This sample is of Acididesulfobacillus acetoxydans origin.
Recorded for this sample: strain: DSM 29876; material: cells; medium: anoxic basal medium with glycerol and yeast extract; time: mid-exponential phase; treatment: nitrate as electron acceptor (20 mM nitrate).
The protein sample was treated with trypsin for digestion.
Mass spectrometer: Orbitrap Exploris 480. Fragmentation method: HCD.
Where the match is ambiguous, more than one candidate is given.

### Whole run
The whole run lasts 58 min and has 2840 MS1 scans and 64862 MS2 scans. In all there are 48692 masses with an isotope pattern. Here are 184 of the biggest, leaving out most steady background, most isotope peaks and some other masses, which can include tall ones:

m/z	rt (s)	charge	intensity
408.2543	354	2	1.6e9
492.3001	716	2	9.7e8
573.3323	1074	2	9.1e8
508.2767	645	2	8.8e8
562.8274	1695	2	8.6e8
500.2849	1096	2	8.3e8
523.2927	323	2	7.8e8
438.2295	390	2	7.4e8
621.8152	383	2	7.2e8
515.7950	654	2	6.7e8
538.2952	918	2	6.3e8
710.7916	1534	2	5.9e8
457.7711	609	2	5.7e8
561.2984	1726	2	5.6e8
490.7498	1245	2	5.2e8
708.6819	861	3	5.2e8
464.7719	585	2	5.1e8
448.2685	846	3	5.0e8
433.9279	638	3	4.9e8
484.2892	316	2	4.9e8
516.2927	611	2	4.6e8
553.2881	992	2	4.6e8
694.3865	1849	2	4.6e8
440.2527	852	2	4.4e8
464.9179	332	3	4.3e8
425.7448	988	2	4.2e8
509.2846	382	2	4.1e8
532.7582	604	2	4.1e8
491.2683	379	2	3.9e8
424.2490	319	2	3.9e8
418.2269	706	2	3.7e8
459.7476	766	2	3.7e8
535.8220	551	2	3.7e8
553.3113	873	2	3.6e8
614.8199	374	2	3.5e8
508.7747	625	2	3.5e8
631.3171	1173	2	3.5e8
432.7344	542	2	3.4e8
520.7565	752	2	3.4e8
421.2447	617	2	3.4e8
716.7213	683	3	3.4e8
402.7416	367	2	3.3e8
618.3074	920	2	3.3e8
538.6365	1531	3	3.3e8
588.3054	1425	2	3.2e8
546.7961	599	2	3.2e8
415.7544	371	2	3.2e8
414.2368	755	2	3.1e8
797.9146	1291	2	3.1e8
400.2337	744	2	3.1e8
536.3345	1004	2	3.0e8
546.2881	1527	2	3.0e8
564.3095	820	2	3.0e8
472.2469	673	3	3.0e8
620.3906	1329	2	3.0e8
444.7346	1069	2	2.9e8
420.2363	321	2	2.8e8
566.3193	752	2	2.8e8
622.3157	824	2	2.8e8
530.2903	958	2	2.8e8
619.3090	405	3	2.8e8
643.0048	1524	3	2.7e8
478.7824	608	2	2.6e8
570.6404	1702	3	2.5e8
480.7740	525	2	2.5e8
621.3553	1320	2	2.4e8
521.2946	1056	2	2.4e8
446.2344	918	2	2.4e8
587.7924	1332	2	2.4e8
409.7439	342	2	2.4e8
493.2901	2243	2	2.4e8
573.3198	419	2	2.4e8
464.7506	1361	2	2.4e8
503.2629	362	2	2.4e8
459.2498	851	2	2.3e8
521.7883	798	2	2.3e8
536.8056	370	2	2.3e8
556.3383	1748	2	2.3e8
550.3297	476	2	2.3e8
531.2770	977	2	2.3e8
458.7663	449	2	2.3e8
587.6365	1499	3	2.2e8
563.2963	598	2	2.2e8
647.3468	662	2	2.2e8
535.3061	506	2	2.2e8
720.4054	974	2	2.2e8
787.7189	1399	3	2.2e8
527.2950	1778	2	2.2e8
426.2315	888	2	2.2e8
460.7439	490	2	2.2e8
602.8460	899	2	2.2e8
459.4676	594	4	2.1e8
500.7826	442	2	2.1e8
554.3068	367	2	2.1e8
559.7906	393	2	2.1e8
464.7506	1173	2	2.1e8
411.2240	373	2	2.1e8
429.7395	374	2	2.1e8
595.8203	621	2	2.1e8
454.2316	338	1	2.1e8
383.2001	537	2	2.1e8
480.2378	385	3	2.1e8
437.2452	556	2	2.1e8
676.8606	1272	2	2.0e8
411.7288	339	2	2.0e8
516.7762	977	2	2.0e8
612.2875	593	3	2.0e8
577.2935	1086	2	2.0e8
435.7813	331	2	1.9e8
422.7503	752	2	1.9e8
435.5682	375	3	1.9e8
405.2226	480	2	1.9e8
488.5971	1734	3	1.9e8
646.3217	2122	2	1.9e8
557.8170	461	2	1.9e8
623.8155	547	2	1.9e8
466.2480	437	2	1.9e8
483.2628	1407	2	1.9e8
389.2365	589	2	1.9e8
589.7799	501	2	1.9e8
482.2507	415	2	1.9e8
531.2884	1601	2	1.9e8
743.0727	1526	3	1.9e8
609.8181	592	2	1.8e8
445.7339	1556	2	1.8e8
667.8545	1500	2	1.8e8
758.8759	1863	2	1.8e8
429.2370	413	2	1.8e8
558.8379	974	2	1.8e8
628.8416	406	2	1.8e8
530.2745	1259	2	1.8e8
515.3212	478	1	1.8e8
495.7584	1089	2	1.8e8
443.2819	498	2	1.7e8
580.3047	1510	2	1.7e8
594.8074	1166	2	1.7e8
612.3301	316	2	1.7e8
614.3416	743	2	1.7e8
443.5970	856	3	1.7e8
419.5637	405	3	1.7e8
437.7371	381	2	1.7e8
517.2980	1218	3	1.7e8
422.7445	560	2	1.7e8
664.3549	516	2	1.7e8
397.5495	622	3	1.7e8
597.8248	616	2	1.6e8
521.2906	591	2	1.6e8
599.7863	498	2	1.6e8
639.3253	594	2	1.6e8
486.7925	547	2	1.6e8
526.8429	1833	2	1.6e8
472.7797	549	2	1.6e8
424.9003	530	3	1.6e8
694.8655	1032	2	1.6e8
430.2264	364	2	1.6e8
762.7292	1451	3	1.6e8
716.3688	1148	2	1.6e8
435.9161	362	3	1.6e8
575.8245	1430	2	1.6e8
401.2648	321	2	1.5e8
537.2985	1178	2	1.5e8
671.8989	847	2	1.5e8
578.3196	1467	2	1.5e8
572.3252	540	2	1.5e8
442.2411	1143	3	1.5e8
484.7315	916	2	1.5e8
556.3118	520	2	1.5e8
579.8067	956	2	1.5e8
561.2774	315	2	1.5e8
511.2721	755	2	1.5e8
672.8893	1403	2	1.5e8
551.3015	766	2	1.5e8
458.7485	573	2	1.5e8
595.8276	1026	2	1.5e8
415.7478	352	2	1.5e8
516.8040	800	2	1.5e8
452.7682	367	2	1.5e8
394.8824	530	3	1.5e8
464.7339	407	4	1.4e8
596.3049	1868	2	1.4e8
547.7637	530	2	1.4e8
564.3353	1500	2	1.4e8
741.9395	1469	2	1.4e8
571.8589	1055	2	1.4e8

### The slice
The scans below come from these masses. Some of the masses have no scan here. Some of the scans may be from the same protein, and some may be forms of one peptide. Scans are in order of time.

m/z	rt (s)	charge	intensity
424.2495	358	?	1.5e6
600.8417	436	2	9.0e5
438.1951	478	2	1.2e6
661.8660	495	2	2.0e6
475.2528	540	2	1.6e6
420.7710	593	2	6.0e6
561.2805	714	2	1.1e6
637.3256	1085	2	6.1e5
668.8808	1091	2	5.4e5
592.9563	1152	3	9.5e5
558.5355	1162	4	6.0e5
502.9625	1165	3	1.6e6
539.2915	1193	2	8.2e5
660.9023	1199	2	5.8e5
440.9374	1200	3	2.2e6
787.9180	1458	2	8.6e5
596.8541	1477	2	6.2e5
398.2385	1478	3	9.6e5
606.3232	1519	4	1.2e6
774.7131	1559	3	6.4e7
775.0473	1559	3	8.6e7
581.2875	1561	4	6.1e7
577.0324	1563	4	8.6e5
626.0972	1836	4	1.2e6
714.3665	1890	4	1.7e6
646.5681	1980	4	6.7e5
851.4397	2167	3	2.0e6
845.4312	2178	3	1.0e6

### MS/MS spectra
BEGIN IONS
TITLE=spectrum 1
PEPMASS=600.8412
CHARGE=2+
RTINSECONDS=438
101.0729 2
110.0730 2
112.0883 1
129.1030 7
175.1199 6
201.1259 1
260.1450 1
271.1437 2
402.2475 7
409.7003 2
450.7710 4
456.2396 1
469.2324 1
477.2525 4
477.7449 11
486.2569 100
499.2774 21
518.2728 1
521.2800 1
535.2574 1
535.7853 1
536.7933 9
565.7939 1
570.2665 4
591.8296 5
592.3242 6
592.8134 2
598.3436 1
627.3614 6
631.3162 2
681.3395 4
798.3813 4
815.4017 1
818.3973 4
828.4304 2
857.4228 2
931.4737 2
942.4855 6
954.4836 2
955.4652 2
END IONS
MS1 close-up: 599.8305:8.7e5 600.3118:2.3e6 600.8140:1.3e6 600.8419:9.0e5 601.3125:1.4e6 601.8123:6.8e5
Fragment annotation: nothing assigned
Interpretation: not identified

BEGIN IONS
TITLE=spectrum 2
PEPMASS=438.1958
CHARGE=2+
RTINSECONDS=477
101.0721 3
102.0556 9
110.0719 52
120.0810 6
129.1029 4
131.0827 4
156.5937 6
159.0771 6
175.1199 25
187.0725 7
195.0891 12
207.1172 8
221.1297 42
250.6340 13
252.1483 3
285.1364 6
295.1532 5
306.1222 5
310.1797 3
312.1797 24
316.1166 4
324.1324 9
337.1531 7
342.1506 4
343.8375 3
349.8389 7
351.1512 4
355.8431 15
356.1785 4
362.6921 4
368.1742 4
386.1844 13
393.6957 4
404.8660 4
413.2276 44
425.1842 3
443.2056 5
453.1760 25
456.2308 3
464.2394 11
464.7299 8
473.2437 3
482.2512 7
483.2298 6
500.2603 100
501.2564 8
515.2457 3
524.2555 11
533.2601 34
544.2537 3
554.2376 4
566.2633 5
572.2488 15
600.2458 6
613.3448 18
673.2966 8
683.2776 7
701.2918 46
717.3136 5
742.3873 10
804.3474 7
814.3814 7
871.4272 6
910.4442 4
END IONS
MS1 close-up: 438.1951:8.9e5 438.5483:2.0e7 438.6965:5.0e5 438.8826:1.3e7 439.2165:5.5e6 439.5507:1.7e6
Fragment annotation: {"102.0556": "Imm-E", "804.3474": "y6", "159.0771": "b2", "717.3136": "y5", "131.0827": "a2", "129.1029": "y1-H2O", "473.2437": "y3", "310.1797": "y2"}
Interpretation: ASDEYYK
Confidence: 90%
Close rivals: none close
Source protein: Type III restriction enzyme, res subunit (DEACI_1511, A0A8S0W2P7)
Probably mixed in: TFHGEELSTHR, 3+, precursor 438.55. Ions: y1 175.1199, y2 312.1797, b3 386.1844, y3 413.2276, b4 443.2056, y4 500.2603, b5 572.2488, y5 613.3448, b6 701.2918, y6 742.3873, b7 814.3814

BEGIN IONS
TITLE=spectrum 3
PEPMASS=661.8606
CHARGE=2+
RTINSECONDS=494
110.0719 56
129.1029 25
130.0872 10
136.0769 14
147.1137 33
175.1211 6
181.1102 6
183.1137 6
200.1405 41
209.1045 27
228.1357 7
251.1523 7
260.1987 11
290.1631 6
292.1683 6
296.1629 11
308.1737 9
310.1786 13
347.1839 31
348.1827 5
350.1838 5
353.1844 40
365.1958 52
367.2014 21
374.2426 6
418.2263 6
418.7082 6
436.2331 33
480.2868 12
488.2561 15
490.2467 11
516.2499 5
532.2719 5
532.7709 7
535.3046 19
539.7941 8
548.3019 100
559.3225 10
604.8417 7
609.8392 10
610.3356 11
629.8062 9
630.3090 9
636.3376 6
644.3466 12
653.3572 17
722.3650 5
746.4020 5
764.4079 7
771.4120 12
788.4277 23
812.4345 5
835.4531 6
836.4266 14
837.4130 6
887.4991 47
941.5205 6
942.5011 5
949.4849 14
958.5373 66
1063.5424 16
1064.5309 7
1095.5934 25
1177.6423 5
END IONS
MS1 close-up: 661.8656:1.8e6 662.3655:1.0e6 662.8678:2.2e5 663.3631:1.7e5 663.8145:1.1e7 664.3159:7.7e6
Fragment annotation: {"548.3019": "y10 2+", "958.5373": "y9", "110.0719": "Imm-H", "365.1958": "b3", "887.4991": "y8", "200.1405": "a2", "147.1137": "y1", "436.2331": "b4", "347.1839": "b3-H2O", "209.1045": "internal HA", "129.1029": "y1-H2O", "1095.5934": "y10", "788.4277": "y7", "535.3046": "b5", "653.3572": "precursor-NH3 2+", "1063.5424": "b10", "949.4849": "b9", "771.4120": "y7-NH3", "260.1987": "y2", "130.0872": "y1-NH3", "559.3225": "y5", "308.1737": "internal HAV", "539.7941": "y10-NH3 2+", "228.1357": "b2", "604.8417": "y11 2+", "251.1523": "internal IH", "764.4079": "b7", "835.4531": "b8", "374.2426": "y3", "418.2263": "b8 2+", "941.5205": "y9-NH3", "181.1102": "internal HA-CO", "746.4020": "b7-H2O", "532.2719": "b10 2+"}
Interpretation: NIHAVQTANNIK
Confidence: 90%
Close rivals: none close
Source protein: Type III restriction enzyme, res subunit (DEACI_1511, A0A8S0W2P7)

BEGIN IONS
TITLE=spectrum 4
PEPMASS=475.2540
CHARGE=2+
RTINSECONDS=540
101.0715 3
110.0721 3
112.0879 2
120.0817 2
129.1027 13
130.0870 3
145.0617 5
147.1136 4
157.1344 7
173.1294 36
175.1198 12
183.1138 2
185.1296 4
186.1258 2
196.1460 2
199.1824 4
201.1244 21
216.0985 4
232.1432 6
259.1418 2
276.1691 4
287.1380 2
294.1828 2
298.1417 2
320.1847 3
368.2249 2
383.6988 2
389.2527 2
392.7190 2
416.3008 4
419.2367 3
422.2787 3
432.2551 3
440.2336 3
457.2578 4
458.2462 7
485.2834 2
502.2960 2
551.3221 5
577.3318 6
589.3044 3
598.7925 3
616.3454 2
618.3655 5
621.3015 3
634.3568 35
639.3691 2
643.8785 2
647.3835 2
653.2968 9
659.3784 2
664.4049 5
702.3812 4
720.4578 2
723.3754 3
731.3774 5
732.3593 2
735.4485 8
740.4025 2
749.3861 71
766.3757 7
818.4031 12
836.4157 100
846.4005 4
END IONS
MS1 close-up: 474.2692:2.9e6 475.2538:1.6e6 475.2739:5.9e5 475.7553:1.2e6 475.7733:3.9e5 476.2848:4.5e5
Fragment annotation: {"836.4157": "y8", "749.3861": "y7", "173.1294": "a2", "634.3568": "y6", "201.1244": "b2", "818.4031": "y8-H2O", "175.1198": "y1", "577.3318": "y5", "731.3774": "y7-H2O", "276.1691": "y2", "389.2527": "y3", "616.3454": "y6-H2O", "112.0879": "Imm-R-NH3", "183.1138": "b2-H2O", "732.3593": "y7-NH3", "259.1418": "y2-NH3", "298.1417": "b3-H2O"}
Interpretation: ISDGTSLTR
Confidence: 99%
Close rivals: none close
Source protein: Type III restriction enzyme, res subunit (DEACI_1511, A0A8S0W2P7)

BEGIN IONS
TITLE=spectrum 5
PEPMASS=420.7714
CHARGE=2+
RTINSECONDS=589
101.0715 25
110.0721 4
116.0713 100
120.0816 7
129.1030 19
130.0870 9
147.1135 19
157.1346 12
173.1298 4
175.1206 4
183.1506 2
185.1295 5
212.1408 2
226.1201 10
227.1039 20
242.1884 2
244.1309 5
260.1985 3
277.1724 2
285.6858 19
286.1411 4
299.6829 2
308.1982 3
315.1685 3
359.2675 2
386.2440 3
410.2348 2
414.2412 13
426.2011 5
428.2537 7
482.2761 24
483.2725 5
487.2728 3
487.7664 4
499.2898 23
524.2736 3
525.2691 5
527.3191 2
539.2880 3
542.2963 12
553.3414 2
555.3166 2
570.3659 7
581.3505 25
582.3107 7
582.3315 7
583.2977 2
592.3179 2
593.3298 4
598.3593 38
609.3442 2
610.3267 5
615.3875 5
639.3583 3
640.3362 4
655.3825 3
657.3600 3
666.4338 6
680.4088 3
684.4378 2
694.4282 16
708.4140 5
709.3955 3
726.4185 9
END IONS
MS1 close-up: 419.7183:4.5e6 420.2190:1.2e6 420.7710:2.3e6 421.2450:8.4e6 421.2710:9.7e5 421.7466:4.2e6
Fragment annotation: {"581.3505": "b5", "482.2761": "b4", "129.1030": "y1-H2O", "147.1135": "y1", "694.4282": "b6", "130.0870": "y1-NH3", "666.4338": "a6", "260.1985": "y2", "359.2675": "y3", "242.1884": "y2-H2O", "684.4378": "y6"}
Interpretation: RPIDVIK
Confidence: 90%
Close rivals: none close
Source protein: Type III restriction enzyme, res subunit (DEACI_1511, A0A8S0W2P7)
Probably mixed in: ALKDAVQP, 2+, precursor 421.24. Ions: y1 116.0713, b2 185.1295, y2 244.1309, b4 428.2537, b5 499.2898, b6 598.3593, y6 657.3600, b7 726.4185

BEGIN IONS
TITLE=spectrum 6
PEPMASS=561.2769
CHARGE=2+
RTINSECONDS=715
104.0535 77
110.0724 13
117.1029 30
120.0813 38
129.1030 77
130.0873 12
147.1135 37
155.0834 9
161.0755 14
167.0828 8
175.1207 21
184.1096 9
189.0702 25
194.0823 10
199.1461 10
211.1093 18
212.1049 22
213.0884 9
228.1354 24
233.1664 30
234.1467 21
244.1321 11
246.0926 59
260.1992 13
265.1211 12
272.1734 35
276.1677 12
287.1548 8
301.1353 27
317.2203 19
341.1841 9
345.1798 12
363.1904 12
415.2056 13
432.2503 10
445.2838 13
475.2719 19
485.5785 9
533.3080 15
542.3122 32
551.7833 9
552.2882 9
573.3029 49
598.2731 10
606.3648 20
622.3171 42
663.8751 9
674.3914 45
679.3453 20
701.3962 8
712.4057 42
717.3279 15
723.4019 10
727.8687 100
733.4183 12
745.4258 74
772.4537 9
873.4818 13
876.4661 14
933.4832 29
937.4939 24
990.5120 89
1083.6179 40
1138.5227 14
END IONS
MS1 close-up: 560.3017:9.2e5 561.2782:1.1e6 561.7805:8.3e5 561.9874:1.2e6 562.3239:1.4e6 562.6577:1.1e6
Fragment annotation: {"990.5120": "y10", "129.1030": "y1-H2O", "104.0535": "Imm-M", "745.4258": "y7", "246.0926": "b3", "674.3914": "y6", "147.1135": "y1", "933.4832": "y9", "189.0702": "b2", "161.0755": "a2", "876.4661": "y8", "445.2838": "y4", "260.1992": "y2", "130.0873": "y1-NH3"}
Interpretation: MGGMATQNALK
Confidence: 99%
Close rivals: none close
Source protein: Type III restriction enzyme, res subunit (DEACI_1511, A0A8S0W2P7)
Probably mixed in: IFPDKPITAKPAETR, 3+, precursor 561.99. Ions: y1 175.1207, y2 276.1677, y5 573.3029, y6 701.3962, y8 873.4818, y10 1083.6179

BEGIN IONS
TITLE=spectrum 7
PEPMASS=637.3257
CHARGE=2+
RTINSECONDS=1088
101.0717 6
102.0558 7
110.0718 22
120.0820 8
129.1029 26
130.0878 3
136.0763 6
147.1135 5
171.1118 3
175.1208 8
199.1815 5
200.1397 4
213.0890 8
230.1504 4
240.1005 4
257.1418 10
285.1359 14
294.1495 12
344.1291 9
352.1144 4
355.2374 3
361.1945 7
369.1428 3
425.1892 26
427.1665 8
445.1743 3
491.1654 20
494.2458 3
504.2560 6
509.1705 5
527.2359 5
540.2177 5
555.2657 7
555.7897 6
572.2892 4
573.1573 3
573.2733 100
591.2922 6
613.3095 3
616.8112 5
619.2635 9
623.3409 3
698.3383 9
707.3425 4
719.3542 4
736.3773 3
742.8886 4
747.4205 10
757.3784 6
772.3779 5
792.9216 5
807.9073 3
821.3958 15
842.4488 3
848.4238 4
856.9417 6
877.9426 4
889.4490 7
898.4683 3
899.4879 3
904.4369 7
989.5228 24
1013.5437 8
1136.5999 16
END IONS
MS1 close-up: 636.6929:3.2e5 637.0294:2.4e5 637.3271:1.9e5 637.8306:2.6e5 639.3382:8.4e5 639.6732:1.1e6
Fragment annotation: {"989.5228": "y10", "110.0718": "Imm-H", "1136.5999": "y11", "285.1359": "b2", "257.1418": "a2", "747.4205": "y7", "175.1208": "y1", "120.0820": "Imm-F", "101.0717": "Imm-Q", "527.2359": "b5", "719.3542": "b7-H2O"}
Interpretation: HFGGQPLGFASR
Confidence: 60%
Close rivals: none close
Source protein: Uncharacterized protein (DEACI_0228, A0A8S0XCX8), if the peptide is right

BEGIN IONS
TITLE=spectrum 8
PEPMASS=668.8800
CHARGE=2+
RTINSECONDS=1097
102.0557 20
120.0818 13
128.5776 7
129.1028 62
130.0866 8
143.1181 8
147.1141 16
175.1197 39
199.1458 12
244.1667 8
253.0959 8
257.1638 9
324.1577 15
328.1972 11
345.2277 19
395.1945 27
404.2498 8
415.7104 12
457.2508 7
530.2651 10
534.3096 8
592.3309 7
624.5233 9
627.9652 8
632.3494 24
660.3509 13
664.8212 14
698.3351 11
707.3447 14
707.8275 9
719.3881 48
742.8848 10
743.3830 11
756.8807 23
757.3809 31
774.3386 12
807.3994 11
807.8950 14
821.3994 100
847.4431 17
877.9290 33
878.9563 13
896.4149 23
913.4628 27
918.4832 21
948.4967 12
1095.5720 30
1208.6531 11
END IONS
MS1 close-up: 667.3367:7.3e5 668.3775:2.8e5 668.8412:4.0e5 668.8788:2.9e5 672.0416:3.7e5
Fragment annotation: {"129.1028": "y1-H2O", "1095.5720": "y10", "632.3494": "b5", "102.0557": "Imm-E", "147.1141": "y1", "120.0818": "Imm-F", "948.4967": "y9", "1208.6531": "y11", "130.0866": "y1-NH3", "404.2498": "y4", "592.3309": "y6"}
Interpretation: KLFNEISTTGVK
Confidence: 99%
Close rivals: none close
Source protein: Type III restriction enzyme, res subunit (DEACI_1511, A0A8S0W2P7)

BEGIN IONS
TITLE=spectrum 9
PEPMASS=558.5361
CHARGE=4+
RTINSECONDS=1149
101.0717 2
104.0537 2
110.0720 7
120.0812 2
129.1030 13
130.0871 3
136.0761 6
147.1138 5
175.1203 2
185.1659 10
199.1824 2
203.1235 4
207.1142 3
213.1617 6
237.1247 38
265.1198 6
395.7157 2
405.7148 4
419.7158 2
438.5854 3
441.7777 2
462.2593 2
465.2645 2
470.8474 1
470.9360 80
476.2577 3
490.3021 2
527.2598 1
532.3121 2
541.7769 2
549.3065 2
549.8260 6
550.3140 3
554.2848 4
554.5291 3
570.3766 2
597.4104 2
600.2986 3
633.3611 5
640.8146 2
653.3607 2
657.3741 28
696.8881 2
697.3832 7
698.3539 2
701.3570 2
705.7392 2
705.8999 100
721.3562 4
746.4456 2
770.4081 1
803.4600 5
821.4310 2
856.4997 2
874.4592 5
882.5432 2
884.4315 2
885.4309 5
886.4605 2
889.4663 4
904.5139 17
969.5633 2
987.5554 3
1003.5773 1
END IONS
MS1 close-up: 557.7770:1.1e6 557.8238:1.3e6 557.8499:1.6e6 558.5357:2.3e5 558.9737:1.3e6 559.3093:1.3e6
Fragment annotation: {"129.1030": "y1-H2O", "110.0720": "Imm-H", "136.0761": "Imm-Y", "147.1138": "y1", "554.2848": "precursor-NH3 4+", "721.3562": "b13 2+", "130.0871": "y1-NH3", "476.2577": "b9 2+", "101.0717": "Imm-Q", "104.0537": "Imm-M", "395.7157": "y6 2+", "640.8146": "y10 2+", "701.3570": "b7", "419.7158": "b8 2+", "490.3021": "y4", "541.7769": "b10 2+", "653.3607": "y5"}
Interpretation: SGIGRETHLMMLDHYSQKK
Confidence: 90%
Close rivals: none close
Source protein: Aldehyde dehydrogenase B (DEACI_0771, A0A8S0WW96)
Probably mixed in: LVTGLTASGVAK, 2+, precursor 558.84. Ions: b2 213.1617, y6 532.3121, y7 633.3611, y8 746.4456, y10 904.5139

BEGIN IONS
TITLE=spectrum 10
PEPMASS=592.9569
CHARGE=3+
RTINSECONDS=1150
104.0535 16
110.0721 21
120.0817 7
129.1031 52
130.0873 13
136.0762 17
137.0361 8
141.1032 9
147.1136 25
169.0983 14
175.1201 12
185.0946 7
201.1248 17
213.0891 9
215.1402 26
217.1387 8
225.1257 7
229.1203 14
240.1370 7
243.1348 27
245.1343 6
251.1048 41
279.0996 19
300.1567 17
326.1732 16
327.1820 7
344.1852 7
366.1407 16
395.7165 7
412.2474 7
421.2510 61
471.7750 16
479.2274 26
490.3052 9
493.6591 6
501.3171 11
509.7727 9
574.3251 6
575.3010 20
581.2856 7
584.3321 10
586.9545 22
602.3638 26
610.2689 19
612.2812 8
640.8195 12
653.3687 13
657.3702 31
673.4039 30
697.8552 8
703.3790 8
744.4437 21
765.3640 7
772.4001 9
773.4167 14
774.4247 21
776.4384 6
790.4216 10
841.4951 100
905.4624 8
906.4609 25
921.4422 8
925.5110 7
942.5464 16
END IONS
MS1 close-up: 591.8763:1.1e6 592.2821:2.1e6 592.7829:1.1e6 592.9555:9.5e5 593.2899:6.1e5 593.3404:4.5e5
Fragment annotation: {"129.1031": "y1-H2O", "147.1136": "y1", "586.9545": "precursor-H2O 3+", "110.0721": "Imm-H", "575.3010": "y9 2+", "610.2689": "b5-H2O", "136.0762": "Imm-Y", "104.0535": "Imm-M", "130.0873": "y1-NH3", "653.3687": "y5", "790.4216": "y6", "509.7727": "y8 2+", "490.3052": "y4", "213.0891": "b2-H2O", "772.4001": "y6-H2O", "905.4624": "y7", "765.3640": "y12-NH3 2+", "395.7165": "y6 2+", "327.1820": "y5 2+"}
Interpretation: ETHLM[Oxidation]MLDHYSQKK
Confidence: 45%
Close rivals: ETH[Oxidation]LMMLDHYSQKK (45%); ETHLMM[Oxidation]LDHYSQKK (5%)
Positional isomers that this scan does not fully resolve.
Source protein: Aldehyde dehydrogenase B (DEACI_0771, A0A8S0WW96)
Probably mixed in: ELTPAATAALAR, 2+, precursor 592.84. Ions: y1 175.1201, b2 243.1348, b3 344.1852, y5 501.3171, y6 602.3638, y7 673.4039, y8 744.4437, y9 841.4951, y10 942.5464

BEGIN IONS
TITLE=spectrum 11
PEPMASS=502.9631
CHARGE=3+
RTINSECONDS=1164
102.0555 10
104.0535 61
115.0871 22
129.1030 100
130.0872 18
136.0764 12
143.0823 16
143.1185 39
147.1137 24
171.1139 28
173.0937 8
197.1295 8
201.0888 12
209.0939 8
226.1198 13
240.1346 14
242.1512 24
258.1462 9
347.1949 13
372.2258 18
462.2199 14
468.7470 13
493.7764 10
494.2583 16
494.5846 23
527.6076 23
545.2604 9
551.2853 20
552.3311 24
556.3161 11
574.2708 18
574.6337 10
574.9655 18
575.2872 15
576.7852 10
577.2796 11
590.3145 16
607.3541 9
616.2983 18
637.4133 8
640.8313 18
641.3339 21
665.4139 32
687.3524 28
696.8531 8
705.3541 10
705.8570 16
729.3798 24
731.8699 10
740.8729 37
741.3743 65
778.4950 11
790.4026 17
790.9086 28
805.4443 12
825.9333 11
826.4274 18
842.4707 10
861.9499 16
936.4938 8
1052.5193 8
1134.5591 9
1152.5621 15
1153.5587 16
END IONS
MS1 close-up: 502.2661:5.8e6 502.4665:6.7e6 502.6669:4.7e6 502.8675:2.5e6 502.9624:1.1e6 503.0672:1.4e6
Fragment annotation: {"129.1030": "y1-H2O", "665.4139": "b6", "552.3311": "b5", "147.1137": "y1", "729.3798": "y6", "130.0872": "y1-NH3", "372.2258": "y3", "616.2983": "y5", "778.4950": "b7", "842.4707": "y7", "102.0555": "Imm-E", "258.1462": "y2-NH3"}
Interpretation: ANRPIIILDEPQK
Confidence: 99%
Close rivals: none close
Source protein: Type III restriction enzyme, res subunit (DEACI_1511, A0A8S0W2P7)

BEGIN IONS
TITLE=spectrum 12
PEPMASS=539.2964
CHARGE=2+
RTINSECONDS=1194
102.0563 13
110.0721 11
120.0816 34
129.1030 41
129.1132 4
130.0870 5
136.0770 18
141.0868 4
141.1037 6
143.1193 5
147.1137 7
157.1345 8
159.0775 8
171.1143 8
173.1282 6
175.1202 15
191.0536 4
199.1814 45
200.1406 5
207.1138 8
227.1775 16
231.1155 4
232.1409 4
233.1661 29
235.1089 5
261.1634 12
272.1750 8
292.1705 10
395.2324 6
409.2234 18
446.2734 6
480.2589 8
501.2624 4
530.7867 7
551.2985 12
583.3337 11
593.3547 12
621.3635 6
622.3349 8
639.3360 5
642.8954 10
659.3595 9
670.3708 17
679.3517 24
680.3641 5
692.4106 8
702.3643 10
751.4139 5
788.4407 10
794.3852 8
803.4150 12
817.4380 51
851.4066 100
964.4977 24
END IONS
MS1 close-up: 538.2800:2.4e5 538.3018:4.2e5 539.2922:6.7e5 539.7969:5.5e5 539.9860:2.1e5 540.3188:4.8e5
Fragment annotation: {"817.4380": "y7", "120.0816": "Imm-F", "233.1661": "a2", "409.2234": "y7 2+", "670.3708": "y6", "175.1202": "y1", "261.1634": "b2", "110.0721": "Imm-H", "583.3337": "y5", "292.1705": "y5 2+", "530.7867": "precursor-NH3 2+", "446.2734": "y4", "129.1132": "Imm-R"}
Interpretation: FIFSHSALR
Confidence: 98%
Close rivals: none close
Source protein: Type III restriction enzyme, res subunit (DEACI_1511, A0A8S0W2P7)

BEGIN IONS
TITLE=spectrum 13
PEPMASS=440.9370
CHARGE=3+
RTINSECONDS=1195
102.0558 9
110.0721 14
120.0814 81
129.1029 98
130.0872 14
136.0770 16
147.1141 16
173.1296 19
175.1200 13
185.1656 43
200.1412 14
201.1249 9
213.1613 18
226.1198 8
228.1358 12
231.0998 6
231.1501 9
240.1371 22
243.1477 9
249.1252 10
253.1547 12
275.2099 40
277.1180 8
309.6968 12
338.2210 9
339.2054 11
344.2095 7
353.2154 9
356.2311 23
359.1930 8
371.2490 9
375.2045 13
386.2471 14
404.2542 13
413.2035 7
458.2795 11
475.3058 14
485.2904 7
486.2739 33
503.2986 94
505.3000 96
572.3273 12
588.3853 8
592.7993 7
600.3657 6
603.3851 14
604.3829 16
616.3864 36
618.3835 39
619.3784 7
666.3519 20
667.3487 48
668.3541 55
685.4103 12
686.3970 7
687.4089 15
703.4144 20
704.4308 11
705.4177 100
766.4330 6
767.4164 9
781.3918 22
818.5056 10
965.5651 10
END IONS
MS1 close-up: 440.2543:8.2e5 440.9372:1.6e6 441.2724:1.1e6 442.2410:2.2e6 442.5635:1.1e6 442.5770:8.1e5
Fragment annotation: {"705.4177": "y6", "129.1029": "y1-H2O", "505.3000": "y4", "503.2986": "b4", "120.0814": "Imm-F", "275.2099": "y2", "618.3835": "y5", "616.3864": "b5", "486.2739": "b4-NH3", "356.2311": "b3", "703.4144": "b6", "173.1296": "internal IS-CO", "147.1141": "y1", "687.4089": "y6-H2O", "475.3058": "a4", "200.1412": "internal NI-CO", "386.2471": "y3-H2O", "130.0872": "y1-NH3", "375.2045": "internal NIF", "404.2542": "y3", "228.1358": "internal NI", "685.4103": "b6-H2O", "253.1547": "y4 2+", "309.6968": "y5 2+", "339.2054": "b3-NH3", "818.5056": "y7", "965.5651": "y8", "338.2210": "b3-H2O", "201.1249": "internal IS", "353.2154": "y6 2+", "102.0558": "Imm-E", "243.1477": "b2", "226.1198": "b2-NH3", "359.1930": "internal TEK", "485.2904": "b4-H2O", "686.3970": "b6-NH3", "344.2095": "y6-H2O 2+", "231.0998": "internal TE"}
Interpretation: KNIFISLTEKK
Confidence: 99%
Close rivals: none close
Source protein: Aldehyde dehydrogenase B (DEACI_0771, A0A8S0WW96)

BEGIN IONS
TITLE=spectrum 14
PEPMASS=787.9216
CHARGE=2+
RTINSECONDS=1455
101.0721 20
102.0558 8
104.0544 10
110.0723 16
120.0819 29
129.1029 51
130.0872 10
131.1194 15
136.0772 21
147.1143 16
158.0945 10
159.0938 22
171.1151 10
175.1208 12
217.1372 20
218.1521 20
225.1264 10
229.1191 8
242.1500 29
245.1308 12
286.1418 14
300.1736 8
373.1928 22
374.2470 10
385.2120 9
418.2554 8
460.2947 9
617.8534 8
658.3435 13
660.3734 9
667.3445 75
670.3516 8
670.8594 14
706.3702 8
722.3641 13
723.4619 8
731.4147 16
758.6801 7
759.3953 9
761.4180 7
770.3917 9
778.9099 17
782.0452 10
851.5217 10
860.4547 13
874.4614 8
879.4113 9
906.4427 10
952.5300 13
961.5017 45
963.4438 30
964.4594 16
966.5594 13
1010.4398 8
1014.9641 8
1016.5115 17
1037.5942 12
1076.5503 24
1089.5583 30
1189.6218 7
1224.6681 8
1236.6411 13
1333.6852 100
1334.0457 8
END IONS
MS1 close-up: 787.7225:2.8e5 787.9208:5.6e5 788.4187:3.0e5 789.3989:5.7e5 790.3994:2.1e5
Fragment annotation: {"1333.6852": "y12", "667.3445": "y12 2+", "961.5017": "y9", "1089.5583": "y10", "120.0819": "Imm-F", "242.1500": "b2", "373.1928": "internal QPF", "217.1372": "internal PF-CO", "101.0721": "Imm-Q", "778.9099": "precursor-H2O 2+", "731.4147": "y7", "722.3641": "y13-H2O 2+", "658.3435": "y12-H2O 2+", "860.4547": "y8", "1236.6411": "y11", "245.1308": "internal PF", "175.1208": "y1", "158.0945": "y1-NH3", "225.1264": "b2-NH3", "460.2947": "y4", "660.3734": "y6", "102.0558": "Imm-E"}
Interpretation: IQPFQTEAAESVVR
Confidence: 99%
Close rivals: none close
Source protein: Type III restriction enzyme, res subunit (DEACI_1511, A0A8S0W2P7)

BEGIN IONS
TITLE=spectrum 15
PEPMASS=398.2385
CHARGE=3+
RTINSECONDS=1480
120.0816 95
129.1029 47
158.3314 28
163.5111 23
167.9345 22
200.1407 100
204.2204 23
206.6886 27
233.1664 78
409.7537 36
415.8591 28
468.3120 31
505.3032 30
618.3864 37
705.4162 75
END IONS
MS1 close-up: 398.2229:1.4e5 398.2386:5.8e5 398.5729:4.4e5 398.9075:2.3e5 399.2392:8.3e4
Relative to scan 13, the neutral mass is about 128.10 Da lighter. Shared peaks include scan 13's y4, y5 and y6.
Fragment annotation: {"200.1407": "a2", "120.0816": "Imm-F", "705.4162": "y6", "129.1029": "y1-H2O", "618.3864": "y5", "409.7537": "y7 2+", "505.3032": "y4"}
Interpretation: NIFISLTEKK
Confidence: 90%
Close rivals: none close
Source protein: Aldehyde dehydrogenase B (DEACI_0771, A0A8S0WW96)

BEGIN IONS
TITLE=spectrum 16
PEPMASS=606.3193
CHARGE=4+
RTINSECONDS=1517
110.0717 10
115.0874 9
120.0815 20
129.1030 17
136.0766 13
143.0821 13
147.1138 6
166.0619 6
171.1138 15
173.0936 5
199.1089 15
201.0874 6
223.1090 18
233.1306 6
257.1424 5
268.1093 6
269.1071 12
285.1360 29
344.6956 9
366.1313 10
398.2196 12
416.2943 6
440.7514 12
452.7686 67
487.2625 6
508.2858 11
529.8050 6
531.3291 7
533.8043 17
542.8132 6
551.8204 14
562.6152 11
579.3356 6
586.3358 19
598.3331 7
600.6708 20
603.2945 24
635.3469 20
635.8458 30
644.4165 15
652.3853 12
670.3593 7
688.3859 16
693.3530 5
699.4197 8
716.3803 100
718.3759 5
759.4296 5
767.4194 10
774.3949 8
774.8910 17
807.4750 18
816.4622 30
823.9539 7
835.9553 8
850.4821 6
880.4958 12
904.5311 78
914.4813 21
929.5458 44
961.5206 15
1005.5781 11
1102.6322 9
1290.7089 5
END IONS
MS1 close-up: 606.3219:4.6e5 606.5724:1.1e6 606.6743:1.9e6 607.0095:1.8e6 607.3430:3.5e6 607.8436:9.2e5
Fragment annotation: {"120.0815": "Imm-F", "129.1030": "y1-H2O", "143.0821": "b2", "880.4958": "y8", "440.7514": "y8 2+", "110.0717": "Imm-H", "115.0874": "a2", "823.9539": "y15 2+", "670.3593": "y6", "850.4821": "y16-H2O 2+", "147.1138": "y1", "1290.7089": "y12"}
Interpretation: AAAEAGSFAPMKPELAPLAESVHK
Confidence: 90%
Close rivals: none close
Source protein: Type III restriction enzyme, res subunit (DEACI_1511, A0A8S0W2P7)

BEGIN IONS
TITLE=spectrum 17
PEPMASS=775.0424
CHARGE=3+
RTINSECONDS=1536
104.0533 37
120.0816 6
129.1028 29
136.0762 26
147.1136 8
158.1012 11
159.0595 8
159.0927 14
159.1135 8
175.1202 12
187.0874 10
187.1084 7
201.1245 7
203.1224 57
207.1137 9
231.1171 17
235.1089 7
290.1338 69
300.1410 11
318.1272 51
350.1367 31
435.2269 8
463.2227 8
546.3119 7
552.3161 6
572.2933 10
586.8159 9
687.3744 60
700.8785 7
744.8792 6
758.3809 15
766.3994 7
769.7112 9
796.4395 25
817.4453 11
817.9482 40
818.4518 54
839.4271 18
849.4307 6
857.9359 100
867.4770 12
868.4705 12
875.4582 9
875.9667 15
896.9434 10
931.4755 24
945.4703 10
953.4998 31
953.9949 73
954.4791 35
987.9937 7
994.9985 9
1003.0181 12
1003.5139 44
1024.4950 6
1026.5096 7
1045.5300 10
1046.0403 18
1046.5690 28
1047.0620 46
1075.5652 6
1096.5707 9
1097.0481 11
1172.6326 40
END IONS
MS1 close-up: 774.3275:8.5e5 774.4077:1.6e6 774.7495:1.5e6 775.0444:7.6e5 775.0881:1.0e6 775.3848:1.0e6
Fragment annotation: {"290.1338": "a2", "318.1272": "b2", "1172.6326": "y11", "104.0533": "Imm-M", "129.1028": "y1-H2O", "136.0762": "Imm-Y", "796.4395": "y7", "839.4271": "y15 2+", "159.0927": "Imm-W", "867.4770": "y8", "896.9434": "y16 2+", "586.8159": "y11 2+", "994.9985": "y18-NH3 2+", "147.1136": "y1", "700.8785": "y13 2+", "552.3161": "y5", "120.0816": "Imm-F", "1075.5652": "y10"}
Interpretation: MWVNDYNN[Deamidated]LPAHAPFGGYKK
Confidence: 60%
Close rivals: MWVNDYN[Deamidated]NLPAHAPFGGYKK (35%)
Positional isomers that this scan does not fully resolve.
Source protein: Aldehyde dehydrogenase B (DEACI_0771, A0A8S0WW96)

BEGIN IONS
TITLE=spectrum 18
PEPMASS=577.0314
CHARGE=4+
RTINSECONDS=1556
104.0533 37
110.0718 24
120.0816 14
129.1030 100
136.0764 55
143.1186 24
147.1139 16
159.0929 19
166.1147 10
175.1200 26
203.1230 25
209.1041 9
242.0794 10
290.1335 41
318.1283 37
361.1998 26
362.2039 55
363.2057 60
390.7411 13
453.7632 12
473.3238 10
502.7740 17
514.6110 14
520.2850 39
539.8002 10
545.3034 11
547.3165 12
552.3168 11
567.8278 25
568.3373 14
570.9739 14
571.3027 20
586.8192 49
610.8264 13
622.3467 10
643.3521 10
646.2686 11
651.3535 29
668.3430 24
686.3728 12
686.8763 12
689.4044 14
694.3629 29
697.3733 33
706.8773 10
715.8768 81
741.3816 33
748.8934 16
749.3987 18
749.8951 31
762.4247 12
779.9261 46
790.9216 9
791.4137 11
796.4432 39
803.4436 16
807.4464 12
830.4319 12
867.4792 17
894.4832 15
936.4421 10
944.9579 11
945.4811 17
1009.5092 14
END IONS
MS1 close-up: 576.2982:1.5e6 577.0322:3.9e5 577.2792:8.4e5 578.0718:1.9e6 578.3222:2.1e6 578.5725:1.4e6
Fragment annotation: {"129.1030": "y1-H2O", "136.0764": "Imm-Y", "586.8192": "y11 2+", "290.1335": "a2", "796.4432": "y7", "104.0533": "Imm-M", "318.1283": "b2", "749.8951": "y14 2+ iso2", "110.0718": "Imm-H", "159.0929": "Imm-W", "749.3987": "y14 2+ iso1", "867.4792": "y8", "502.7740": "y9 2+", "147.1139": "y1", "748.8934": "y14 2+", "120.0816": "Imm-F", "830.4319": "y15 2+", "944.9579": "y17 2+", "646.2686": "b5", "552.3168": "y5", "643.3521": "y12 2+", "936.4421": "y17-NH3 2+"}
Interpretation: MWVNDYNN[Ammonia-loss]LPAHAPFGGYKK
Confidence: 35%
Close rivals: MWVNDYN[Ammonia-loss]NLPAHAPFGGYKK (35%)
Positional isomers that this scan does not fully resolve.
Source protein: Aldehyde dehydrogenase B (DEACI_0771, A0A8S0WW96), if the peptide is right

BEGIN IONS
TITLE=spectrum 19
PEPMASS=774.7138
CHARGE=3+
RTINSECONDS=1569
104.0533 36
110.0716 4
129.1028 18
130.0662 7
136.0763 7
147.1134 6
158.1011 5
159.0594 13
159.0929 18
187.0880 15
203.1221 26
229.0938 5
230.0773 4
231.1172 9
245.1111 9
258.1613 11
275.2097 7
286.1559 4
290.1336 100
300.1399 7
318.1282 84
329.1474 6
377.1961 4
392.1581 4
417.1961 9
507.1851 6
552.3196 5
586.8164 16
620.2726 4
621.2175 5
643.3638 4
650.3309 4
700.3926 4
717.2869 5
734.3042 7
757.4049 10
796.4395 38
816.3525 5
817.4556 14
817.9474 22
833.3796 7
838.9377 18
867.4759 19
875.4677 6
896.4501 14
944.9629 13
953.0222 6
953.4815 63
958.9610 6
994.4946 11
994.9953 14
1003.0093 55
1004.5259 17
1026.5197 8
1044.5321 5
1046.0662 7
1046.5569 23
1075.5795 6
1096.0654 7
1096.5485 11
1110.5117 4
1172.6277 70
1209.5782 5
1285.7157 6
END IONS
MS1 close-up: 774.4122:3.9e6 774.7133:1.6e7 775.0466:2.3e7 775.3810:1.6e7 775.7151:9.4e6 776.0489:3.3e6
Fragment annotation: {"290.1336": "a2", "318.1282": "b2", "1172.6277": "y11", "953.4815": "y17 2+", "1003.0093": "y18 2+", "796.4395": "y7", "104.0533": "Imm-M", "867.4759": "y8", "838.9377": "y15 2+", "159.0929": "Imm-W", "129.1028": "y1-H2O", "1004.5259": "y9", "586.8164": "y11 2+", "994.9953": "y18-NH3 2+ iso1", "896.4501": "y16 2+", "944.9629": "y17-NH3 2+", "258.1613": "internal WV-CO", "994.4946": "y18-NH3 2+", "757.4049": "y14 2+", "417.1961": "b3", "1096.0654": "y19 2+", "275.2097": "y2", "136.0763": "Imm-Y", "329.1474": "internal VND", "1285.7157": "y12", "507.1851": "internal NDYN", "147.1134": "y1", "1075.5795": "y10", "552.3196": "y5", "229.0938": "internal NN", "643.3638": "y12 2+", "230.0773": "internal ND", "286.1559": "internal WV", "700.3926": "y13 2+", "110.0716": "Imm-H", "392.1581": "internal YNN", "650.3309": "internal PFGGYK", "377.1961": "internal PAHA"}
Interpretation: MWVNDYNNLPAHAPFGGYKK
Confidence: 99%
Close rivals: none close
Source protein: Aldehyde dehydrogenase B (DEACI_0771, A0A8S0WW96)

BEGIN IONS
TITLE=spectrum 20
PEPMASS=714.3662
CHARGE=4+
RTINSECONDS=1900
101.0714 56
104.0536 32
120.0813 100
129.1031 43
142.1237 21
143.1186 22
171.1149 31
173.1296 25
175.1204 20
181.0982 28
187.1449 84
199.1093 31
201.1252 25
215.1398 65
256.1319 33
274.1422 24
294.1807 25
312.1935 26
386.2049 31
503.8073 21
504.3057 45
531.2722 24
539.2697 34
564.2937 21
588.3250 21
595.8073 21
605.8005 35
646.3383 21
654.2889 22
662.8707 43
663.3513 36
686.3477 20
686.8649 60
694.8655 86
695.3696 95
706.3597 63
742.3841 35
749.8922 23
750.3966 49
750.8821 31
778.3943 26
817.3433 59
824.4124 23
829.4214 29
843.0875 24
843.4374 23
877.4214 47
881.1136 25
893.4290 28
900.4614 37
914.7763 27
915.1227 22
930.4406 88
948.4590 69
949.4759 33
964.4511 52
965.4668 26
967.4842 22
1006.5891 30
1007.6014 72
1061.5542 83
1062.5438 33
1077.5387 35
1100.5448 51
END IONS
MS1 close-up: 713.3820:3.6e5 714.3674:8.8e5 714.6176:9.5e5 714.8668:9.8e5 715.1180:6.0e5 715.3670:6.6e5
Fragment annotation: {"120.0813": "Imm-F", "695.3696": "y12 2+ iso1", "694.8655": "y12 2+", "187.1449": "a2", "215.1398": "b2", "101.0714": "Imm-Q", "964.4511": "y8", "662.8707": "y12-CH4SO 2+", "900.4614": "y8-CH4SO", "1077.5387": "y9", "539.2697": "y9 2+", "104.0536": "Imm-M", "829.4214": "y7-CH4SO", "893.4290": "y7", "778.3943": "y6", "312.1935": "internal PTI", "294.1807": "internal PTI-H2O", "824.4124": "y14 2+", "749.8922": "y13-H2O 2+", "595.8073": "y10 2+", "564.2937": "y4", "646.3383": "y11 2+", "175.1204": "y1", "686.3477": "y12-NH3 2+"}
Interpretation: LTNNGLDKGFFMQPTILADVDNKM[Oxidation]R
Confidence: 90%
Close rivals: none close
Source protein: Aldehyde dehydrogenase B (DEACI_0771, A0A8S0WW96)

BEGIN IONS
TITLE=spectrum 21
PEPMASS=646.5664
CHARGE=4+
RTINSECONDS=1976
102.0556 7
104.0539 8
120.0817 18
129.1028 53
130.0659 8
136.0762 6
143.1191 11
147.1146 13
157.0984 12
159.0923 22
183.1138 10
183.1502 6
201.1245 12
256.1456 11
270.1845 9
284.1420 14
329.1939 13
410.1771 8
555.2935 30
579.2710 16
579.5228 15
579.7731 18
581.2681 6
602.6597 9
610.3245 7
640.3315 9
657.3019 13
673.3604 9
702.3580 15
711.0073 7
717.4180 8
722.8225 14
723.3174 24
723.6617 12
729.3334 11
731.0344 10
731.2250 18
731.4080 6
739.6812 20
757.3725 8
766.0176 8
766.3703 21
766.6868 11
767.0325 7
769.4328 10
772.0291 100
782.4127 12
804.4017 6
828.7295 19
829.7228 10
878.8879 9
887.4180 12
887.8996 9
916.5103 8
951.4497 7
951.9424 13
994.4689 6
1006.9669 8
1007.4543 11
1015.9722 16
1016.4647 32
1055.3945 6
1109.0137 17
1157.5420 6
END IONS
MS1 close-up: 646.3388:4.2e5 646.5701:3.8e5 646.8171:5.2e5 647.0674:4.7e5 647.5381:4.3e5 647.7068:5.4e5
Fragment annotation: {"772.0291": "y19 3+", "129.1028": "a2", "1016.4647": "y17 2+ iso1", "723.3174": "y12 2+ iso1", "159.0923": "Imm-W", "739.6812": "y18 3+", "828.7295": "y21 3+", "579.7731": "y19 4+ iso2", "1109.0137": "y18 2+", "579.2710": "y19 4+", "1015.9722": "y17 2+", "579.5228": "y19 4+ iso1", "722.8225": "y12 2+", "284.1420": "internal PW", "147.1146": "y1", "657.3019": "y11 2+", "157.0984": "b2", "256.1456": "internal PW-CO", "1007.4543": "y17-NH3 2+", "270.1845": "b3", "878.8879": "y15-NH3 2+", "1006.9669": "y17-H2O 2+", "104.0539": "Imm-M", "951.4497": "y16 2+", "102.0556": "Imm-E", "1157.5420": "y19 2+"}
Interpretation: VGLPWEKDTLMGSQINQMQLEK with a calcium ion in place of two protons (+37.947 Da); the site is not settled
Confidence: 40%
Close rivals: none close
Source protein: Aldehyde dehydrogenase B (DEACI_0771, A0A8S0WW96), if the peptide is right

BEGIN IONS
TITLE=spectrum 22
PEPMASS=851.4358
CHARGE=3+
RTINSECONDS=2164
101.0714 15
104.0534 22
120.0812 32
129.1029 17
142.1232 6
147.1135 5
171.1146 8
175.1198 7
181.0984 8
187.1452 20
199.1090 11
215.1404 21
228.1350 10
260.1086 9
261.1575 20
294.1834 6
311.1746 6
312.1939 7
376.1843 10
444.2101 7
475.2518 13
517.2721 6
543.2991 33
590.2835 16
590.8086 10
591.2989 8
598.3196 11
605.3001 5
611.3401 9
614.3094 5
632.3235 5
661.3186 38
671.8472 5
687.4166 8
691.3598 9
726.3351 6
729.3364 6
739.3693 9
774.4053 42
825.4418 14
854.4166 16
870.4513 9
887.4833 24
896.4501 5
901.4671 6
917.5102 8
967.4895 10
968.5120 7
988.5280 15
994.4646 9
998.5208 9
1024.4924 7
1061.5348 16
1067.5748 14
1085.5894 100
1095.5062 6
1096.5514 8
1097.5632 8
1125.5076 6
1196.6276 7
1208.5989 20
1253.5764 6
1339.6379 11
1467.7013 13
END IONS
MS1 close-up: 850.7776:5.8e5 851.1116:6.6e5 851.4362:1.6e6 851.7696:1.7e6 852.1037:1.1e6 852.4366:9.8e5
Fragment annotation: {"1085.5894": "y10", "774.4053": "y7", "661.3186": "y6", "543.2991": "y10 2+", "120.0812": "Imm-F", "887.4833": "y8", "104.0534": "Imm-M", "215.1404": "b2", "1208.5989": "b11", "187.1452": "a2", "261.1575": "y2", "129.1029": "y1-H2O", "1061.5348": "b10", "590.2835": "y5", "988.5280": "y9", "101.0714": "Imm-Q", "1067.5748": "y10-H2O", "475.2518": "y4", "1467.7013": "b13", "199.1090": "internal PT", "598.3196": "y11-H2O 2+", "1339.6379": "b12", "376.1843": "y3", "260.1086": "internal MQ", "611.3401": "internal PTILAD", "870.4513": "y8-NH3", "171.1146": "internal GL", "181.0984": "internal PT-H2O", "1196.6276": "y11-NH3", "312.1939": "internal PTI", "444.2101": "b4", "311.1746": "b3-H2O", "729.3364": "b7", "294.1834": "internal PTI-H2O", "147.1135": "y1", "614.3094": "b6", "896.4501": "b9-H2O"}
Interpretation: LTNN[Deamidated]GLDKGFFMQPTILADVDNK
Confidence: 95%
Close rivals: none close
Source protein: Aldehyde dehydrogenase B (DEACI_0771, A0A8S0WW96)

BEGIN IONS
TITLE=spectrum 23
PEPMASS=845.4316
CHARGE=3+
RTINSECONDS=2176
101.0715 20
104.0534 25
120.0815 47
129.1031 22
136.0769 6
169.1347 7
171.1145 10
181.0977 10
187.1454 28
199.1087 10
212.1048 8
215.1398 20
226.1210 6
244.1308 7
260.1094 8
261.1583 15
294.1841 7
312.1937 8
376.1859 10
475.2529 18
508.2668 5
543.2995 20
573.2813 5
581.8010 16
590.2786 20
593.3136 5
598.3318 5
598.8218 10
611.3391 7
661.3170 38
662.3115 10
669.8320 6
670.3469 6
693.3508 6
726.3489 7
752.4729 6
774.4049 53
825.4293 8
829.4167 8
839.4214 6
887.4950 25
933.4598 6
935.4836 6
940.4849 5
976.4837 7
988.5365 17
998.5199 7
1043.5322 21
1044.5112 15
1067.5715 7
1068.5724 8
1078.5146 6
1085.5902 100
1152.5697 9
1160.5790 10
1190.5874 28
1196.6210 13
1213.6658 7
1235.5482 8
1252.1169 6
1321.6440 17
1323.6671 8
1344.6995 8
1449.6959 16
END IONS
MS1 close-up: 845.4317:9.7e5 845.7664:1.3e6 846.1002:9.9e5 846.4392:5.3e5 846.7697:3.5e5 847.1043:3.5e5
Fragment annotation: {"1085.5902": "y10", "774.4049": "y7", "120.0815": "Imm-F", "661.3170": "y6", "187.1454": "a2", "1190.5874": "b11", "104.0534": "Imm-M", "887.4950": "y8", "129.1031": "y1-H2O", "1043.5322": "b10", "101.0715": "Imm-Q", "215.1398": "b2", "590.2786": "y5", "543.2995": "y10 2+", "475.2529": "y4", "1321.6440": "b12", "988.5365": "y9", "1449.6959": "b13", "261.1583": "y2", "1196.6210": "y11-NH3", "376.1859": "y3", "171.1145": "internal GL", "199.1087": "internal PT", "181.0977": "internal PT-H2O", "1160.5790": "y21 2+", "598.8218": "y11-NH3 2+", "312.1937": "internal PTI", "1344.6995": "y12", "1068.5724": "y10-NH3", "260.1094": "internal MQ", "244.1308": "y2-NH3", "1067.5715": "y10-H2O", "294.1841": "internal PTI-H2O", "1213.6658": "y11", "226.1210": "internal QP", "839.4214": "b8", "598.3318": "y11-H2O 2+"}
Interpretation: LTN[Ammonia-loss]NGLDKGFFMQPTILADVDNK
Confidence: 35%
Close rivals: LTNN[Ammonia-loss]GLDKGFFMQPTILADVDNK (35%)
Positional isomers that this scan does not fully resolve.
Source protein: Aldehyde dehydrogenase B (DEACI_0771, A0A8S0WW96), if the peptide is right

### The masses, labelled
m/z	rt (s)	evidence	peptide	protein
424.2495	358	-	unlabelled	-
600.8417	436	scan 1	unlabelled	-
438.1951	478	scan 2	ASDEYYK	Type III restriction enzyme, res subunit (A0A8S0W2P7)
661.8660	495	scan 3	NIHAVQTANNIK	Type III restriction enzyme, res subunit (A0A8S0W2P7)
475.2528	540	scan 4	ISDGTSLTR	Type III restriction enzyme, res subunit (A0A8S0W2P7)
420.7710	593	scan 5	RPIDVIK	Type III restriction enzyme, res subunit (A0A8S0W2P7)
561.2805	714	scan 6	MGGMATQNALK	Type III restriction enzyme, res subunit (A0A8S0W2P7)
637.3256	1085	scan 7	HFGGQPLGFASR (uncertain)	Uncharacterized protein (A0A8S0XCX8), if the peptide is right
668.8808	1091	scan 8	KLFNEISTTGVK	Type III restriction enzyme, res subunit (A0A8S0W2P7)
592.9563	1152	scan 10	ETHLM[Oxidation]MLDHYSQKK (site uncertain)	Aldehyde dehydrogenase B (A0A8S0WW96)
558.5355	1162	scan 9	SGIGRETHLMMLDHYSQKK	Aldehyde dehydrogenase B (A0A8S0WW96)
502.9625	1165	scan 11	ANRPIIILDEPQK	Type III restriction enzyme, res subunit (A0A8S0W2P7)
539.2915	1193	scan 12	FIFSHSALR	Type III restriction enzyme, res subunit (A0A8S0W2P7)
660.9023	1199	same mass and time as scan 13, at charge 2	KNIFISLTEKK	Aldehyde dehydrogenase B (A0A8S0WW96)
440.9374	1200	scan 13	KNIFISLTEKK	Aldehyde dehydrogenase B (A0A8S0WW96)
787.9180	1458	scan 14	IQPFQTEAAESVVR	Type III restriction enzyme, res subunit (A0A8S0W2P7)
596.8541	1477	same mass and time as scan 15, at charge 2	NIFISLTEKK	Aldehyde dehydrogenase B (A0A8S0WW96)
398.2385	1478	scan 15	NIFISLTEKK	Aldehyde dehydrogenase B (A0A8S0WW96)
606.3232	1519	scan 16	AAAEAGSFAPMKPELAPLAESVHK	Type III restriction enzyme, res subunit (A0A8S0W2P7)
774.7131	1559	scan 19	MWVNDYNNLPAHAPFGGYKK	Aldehyde dehydrogenase B (A0A8S0WW96)
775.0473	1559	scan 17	MWVNDYNN[Deamidated]LPAHAPFGGYKK (site uncertain)	Aldehyde dehydrogenase B (A0A8S0WW96)
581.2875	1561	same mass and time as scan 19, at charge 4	MWVNDYNNLPAHAPFGGYKK	Aldehyde dehydrogenase B (A0A8S0WW96)
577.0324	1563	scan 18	MWVNDYNN[Ammonia-loss]LPAHAPFGGYKK (only a guess)	Aldehyde dehydrogenase B (A0A8S0WW96), if the peptide is right
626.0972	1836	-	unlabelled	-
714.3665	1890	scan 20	LTNNGLDKGFFMQPTILADVDNKM[Oxidation]R	Aldehyde dehydrogenase B (A0A8S0WW96)
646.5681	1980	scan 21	VGLPWEKDTLMGSQINQMQLEK with a calcium ion in place of two protons (+37.947 Da) (unlocalised) (only a guess)	Aldehyde dehydrogenase B (A0A8S0WW96), if the peptide is right
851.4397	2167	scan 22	LTNN[Deamidated]GLDKGFFMQPTILADVDNK	Aldehyde dehydrogenase B (A0A8S0WW96)
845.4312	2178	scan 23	LTN[Ammonia-loss]NGLDKGFFMQPTILADVDNK (only a guess)	Aldehyde dehydrogenase B (A0A8S0WW96), if the peptide is right

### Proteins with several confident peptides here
- Scans 2, 3, 4, 5, 6, 8, 11, 12, 14 and 16: 10 peptides of Type III restriction enzyme, res subunit (DEACI_1511, A0A8S0W2P7). These scans cover residues 7-20, 93-104, 245-275, 556-564, 702-725, 839-847, 912-918 and 1020-1031 of its 1048 residues.
- Scans 9, 10, 13, 15, 17, 19, 20 and 22: 7 peptides of Aldehyde dehydrogenase B (DEACI_0771, A0A8S0WW96). These scans cover residues 358-382 and 439-487 of its 491 residues. Scans 18, 21 and 23 may belong here too.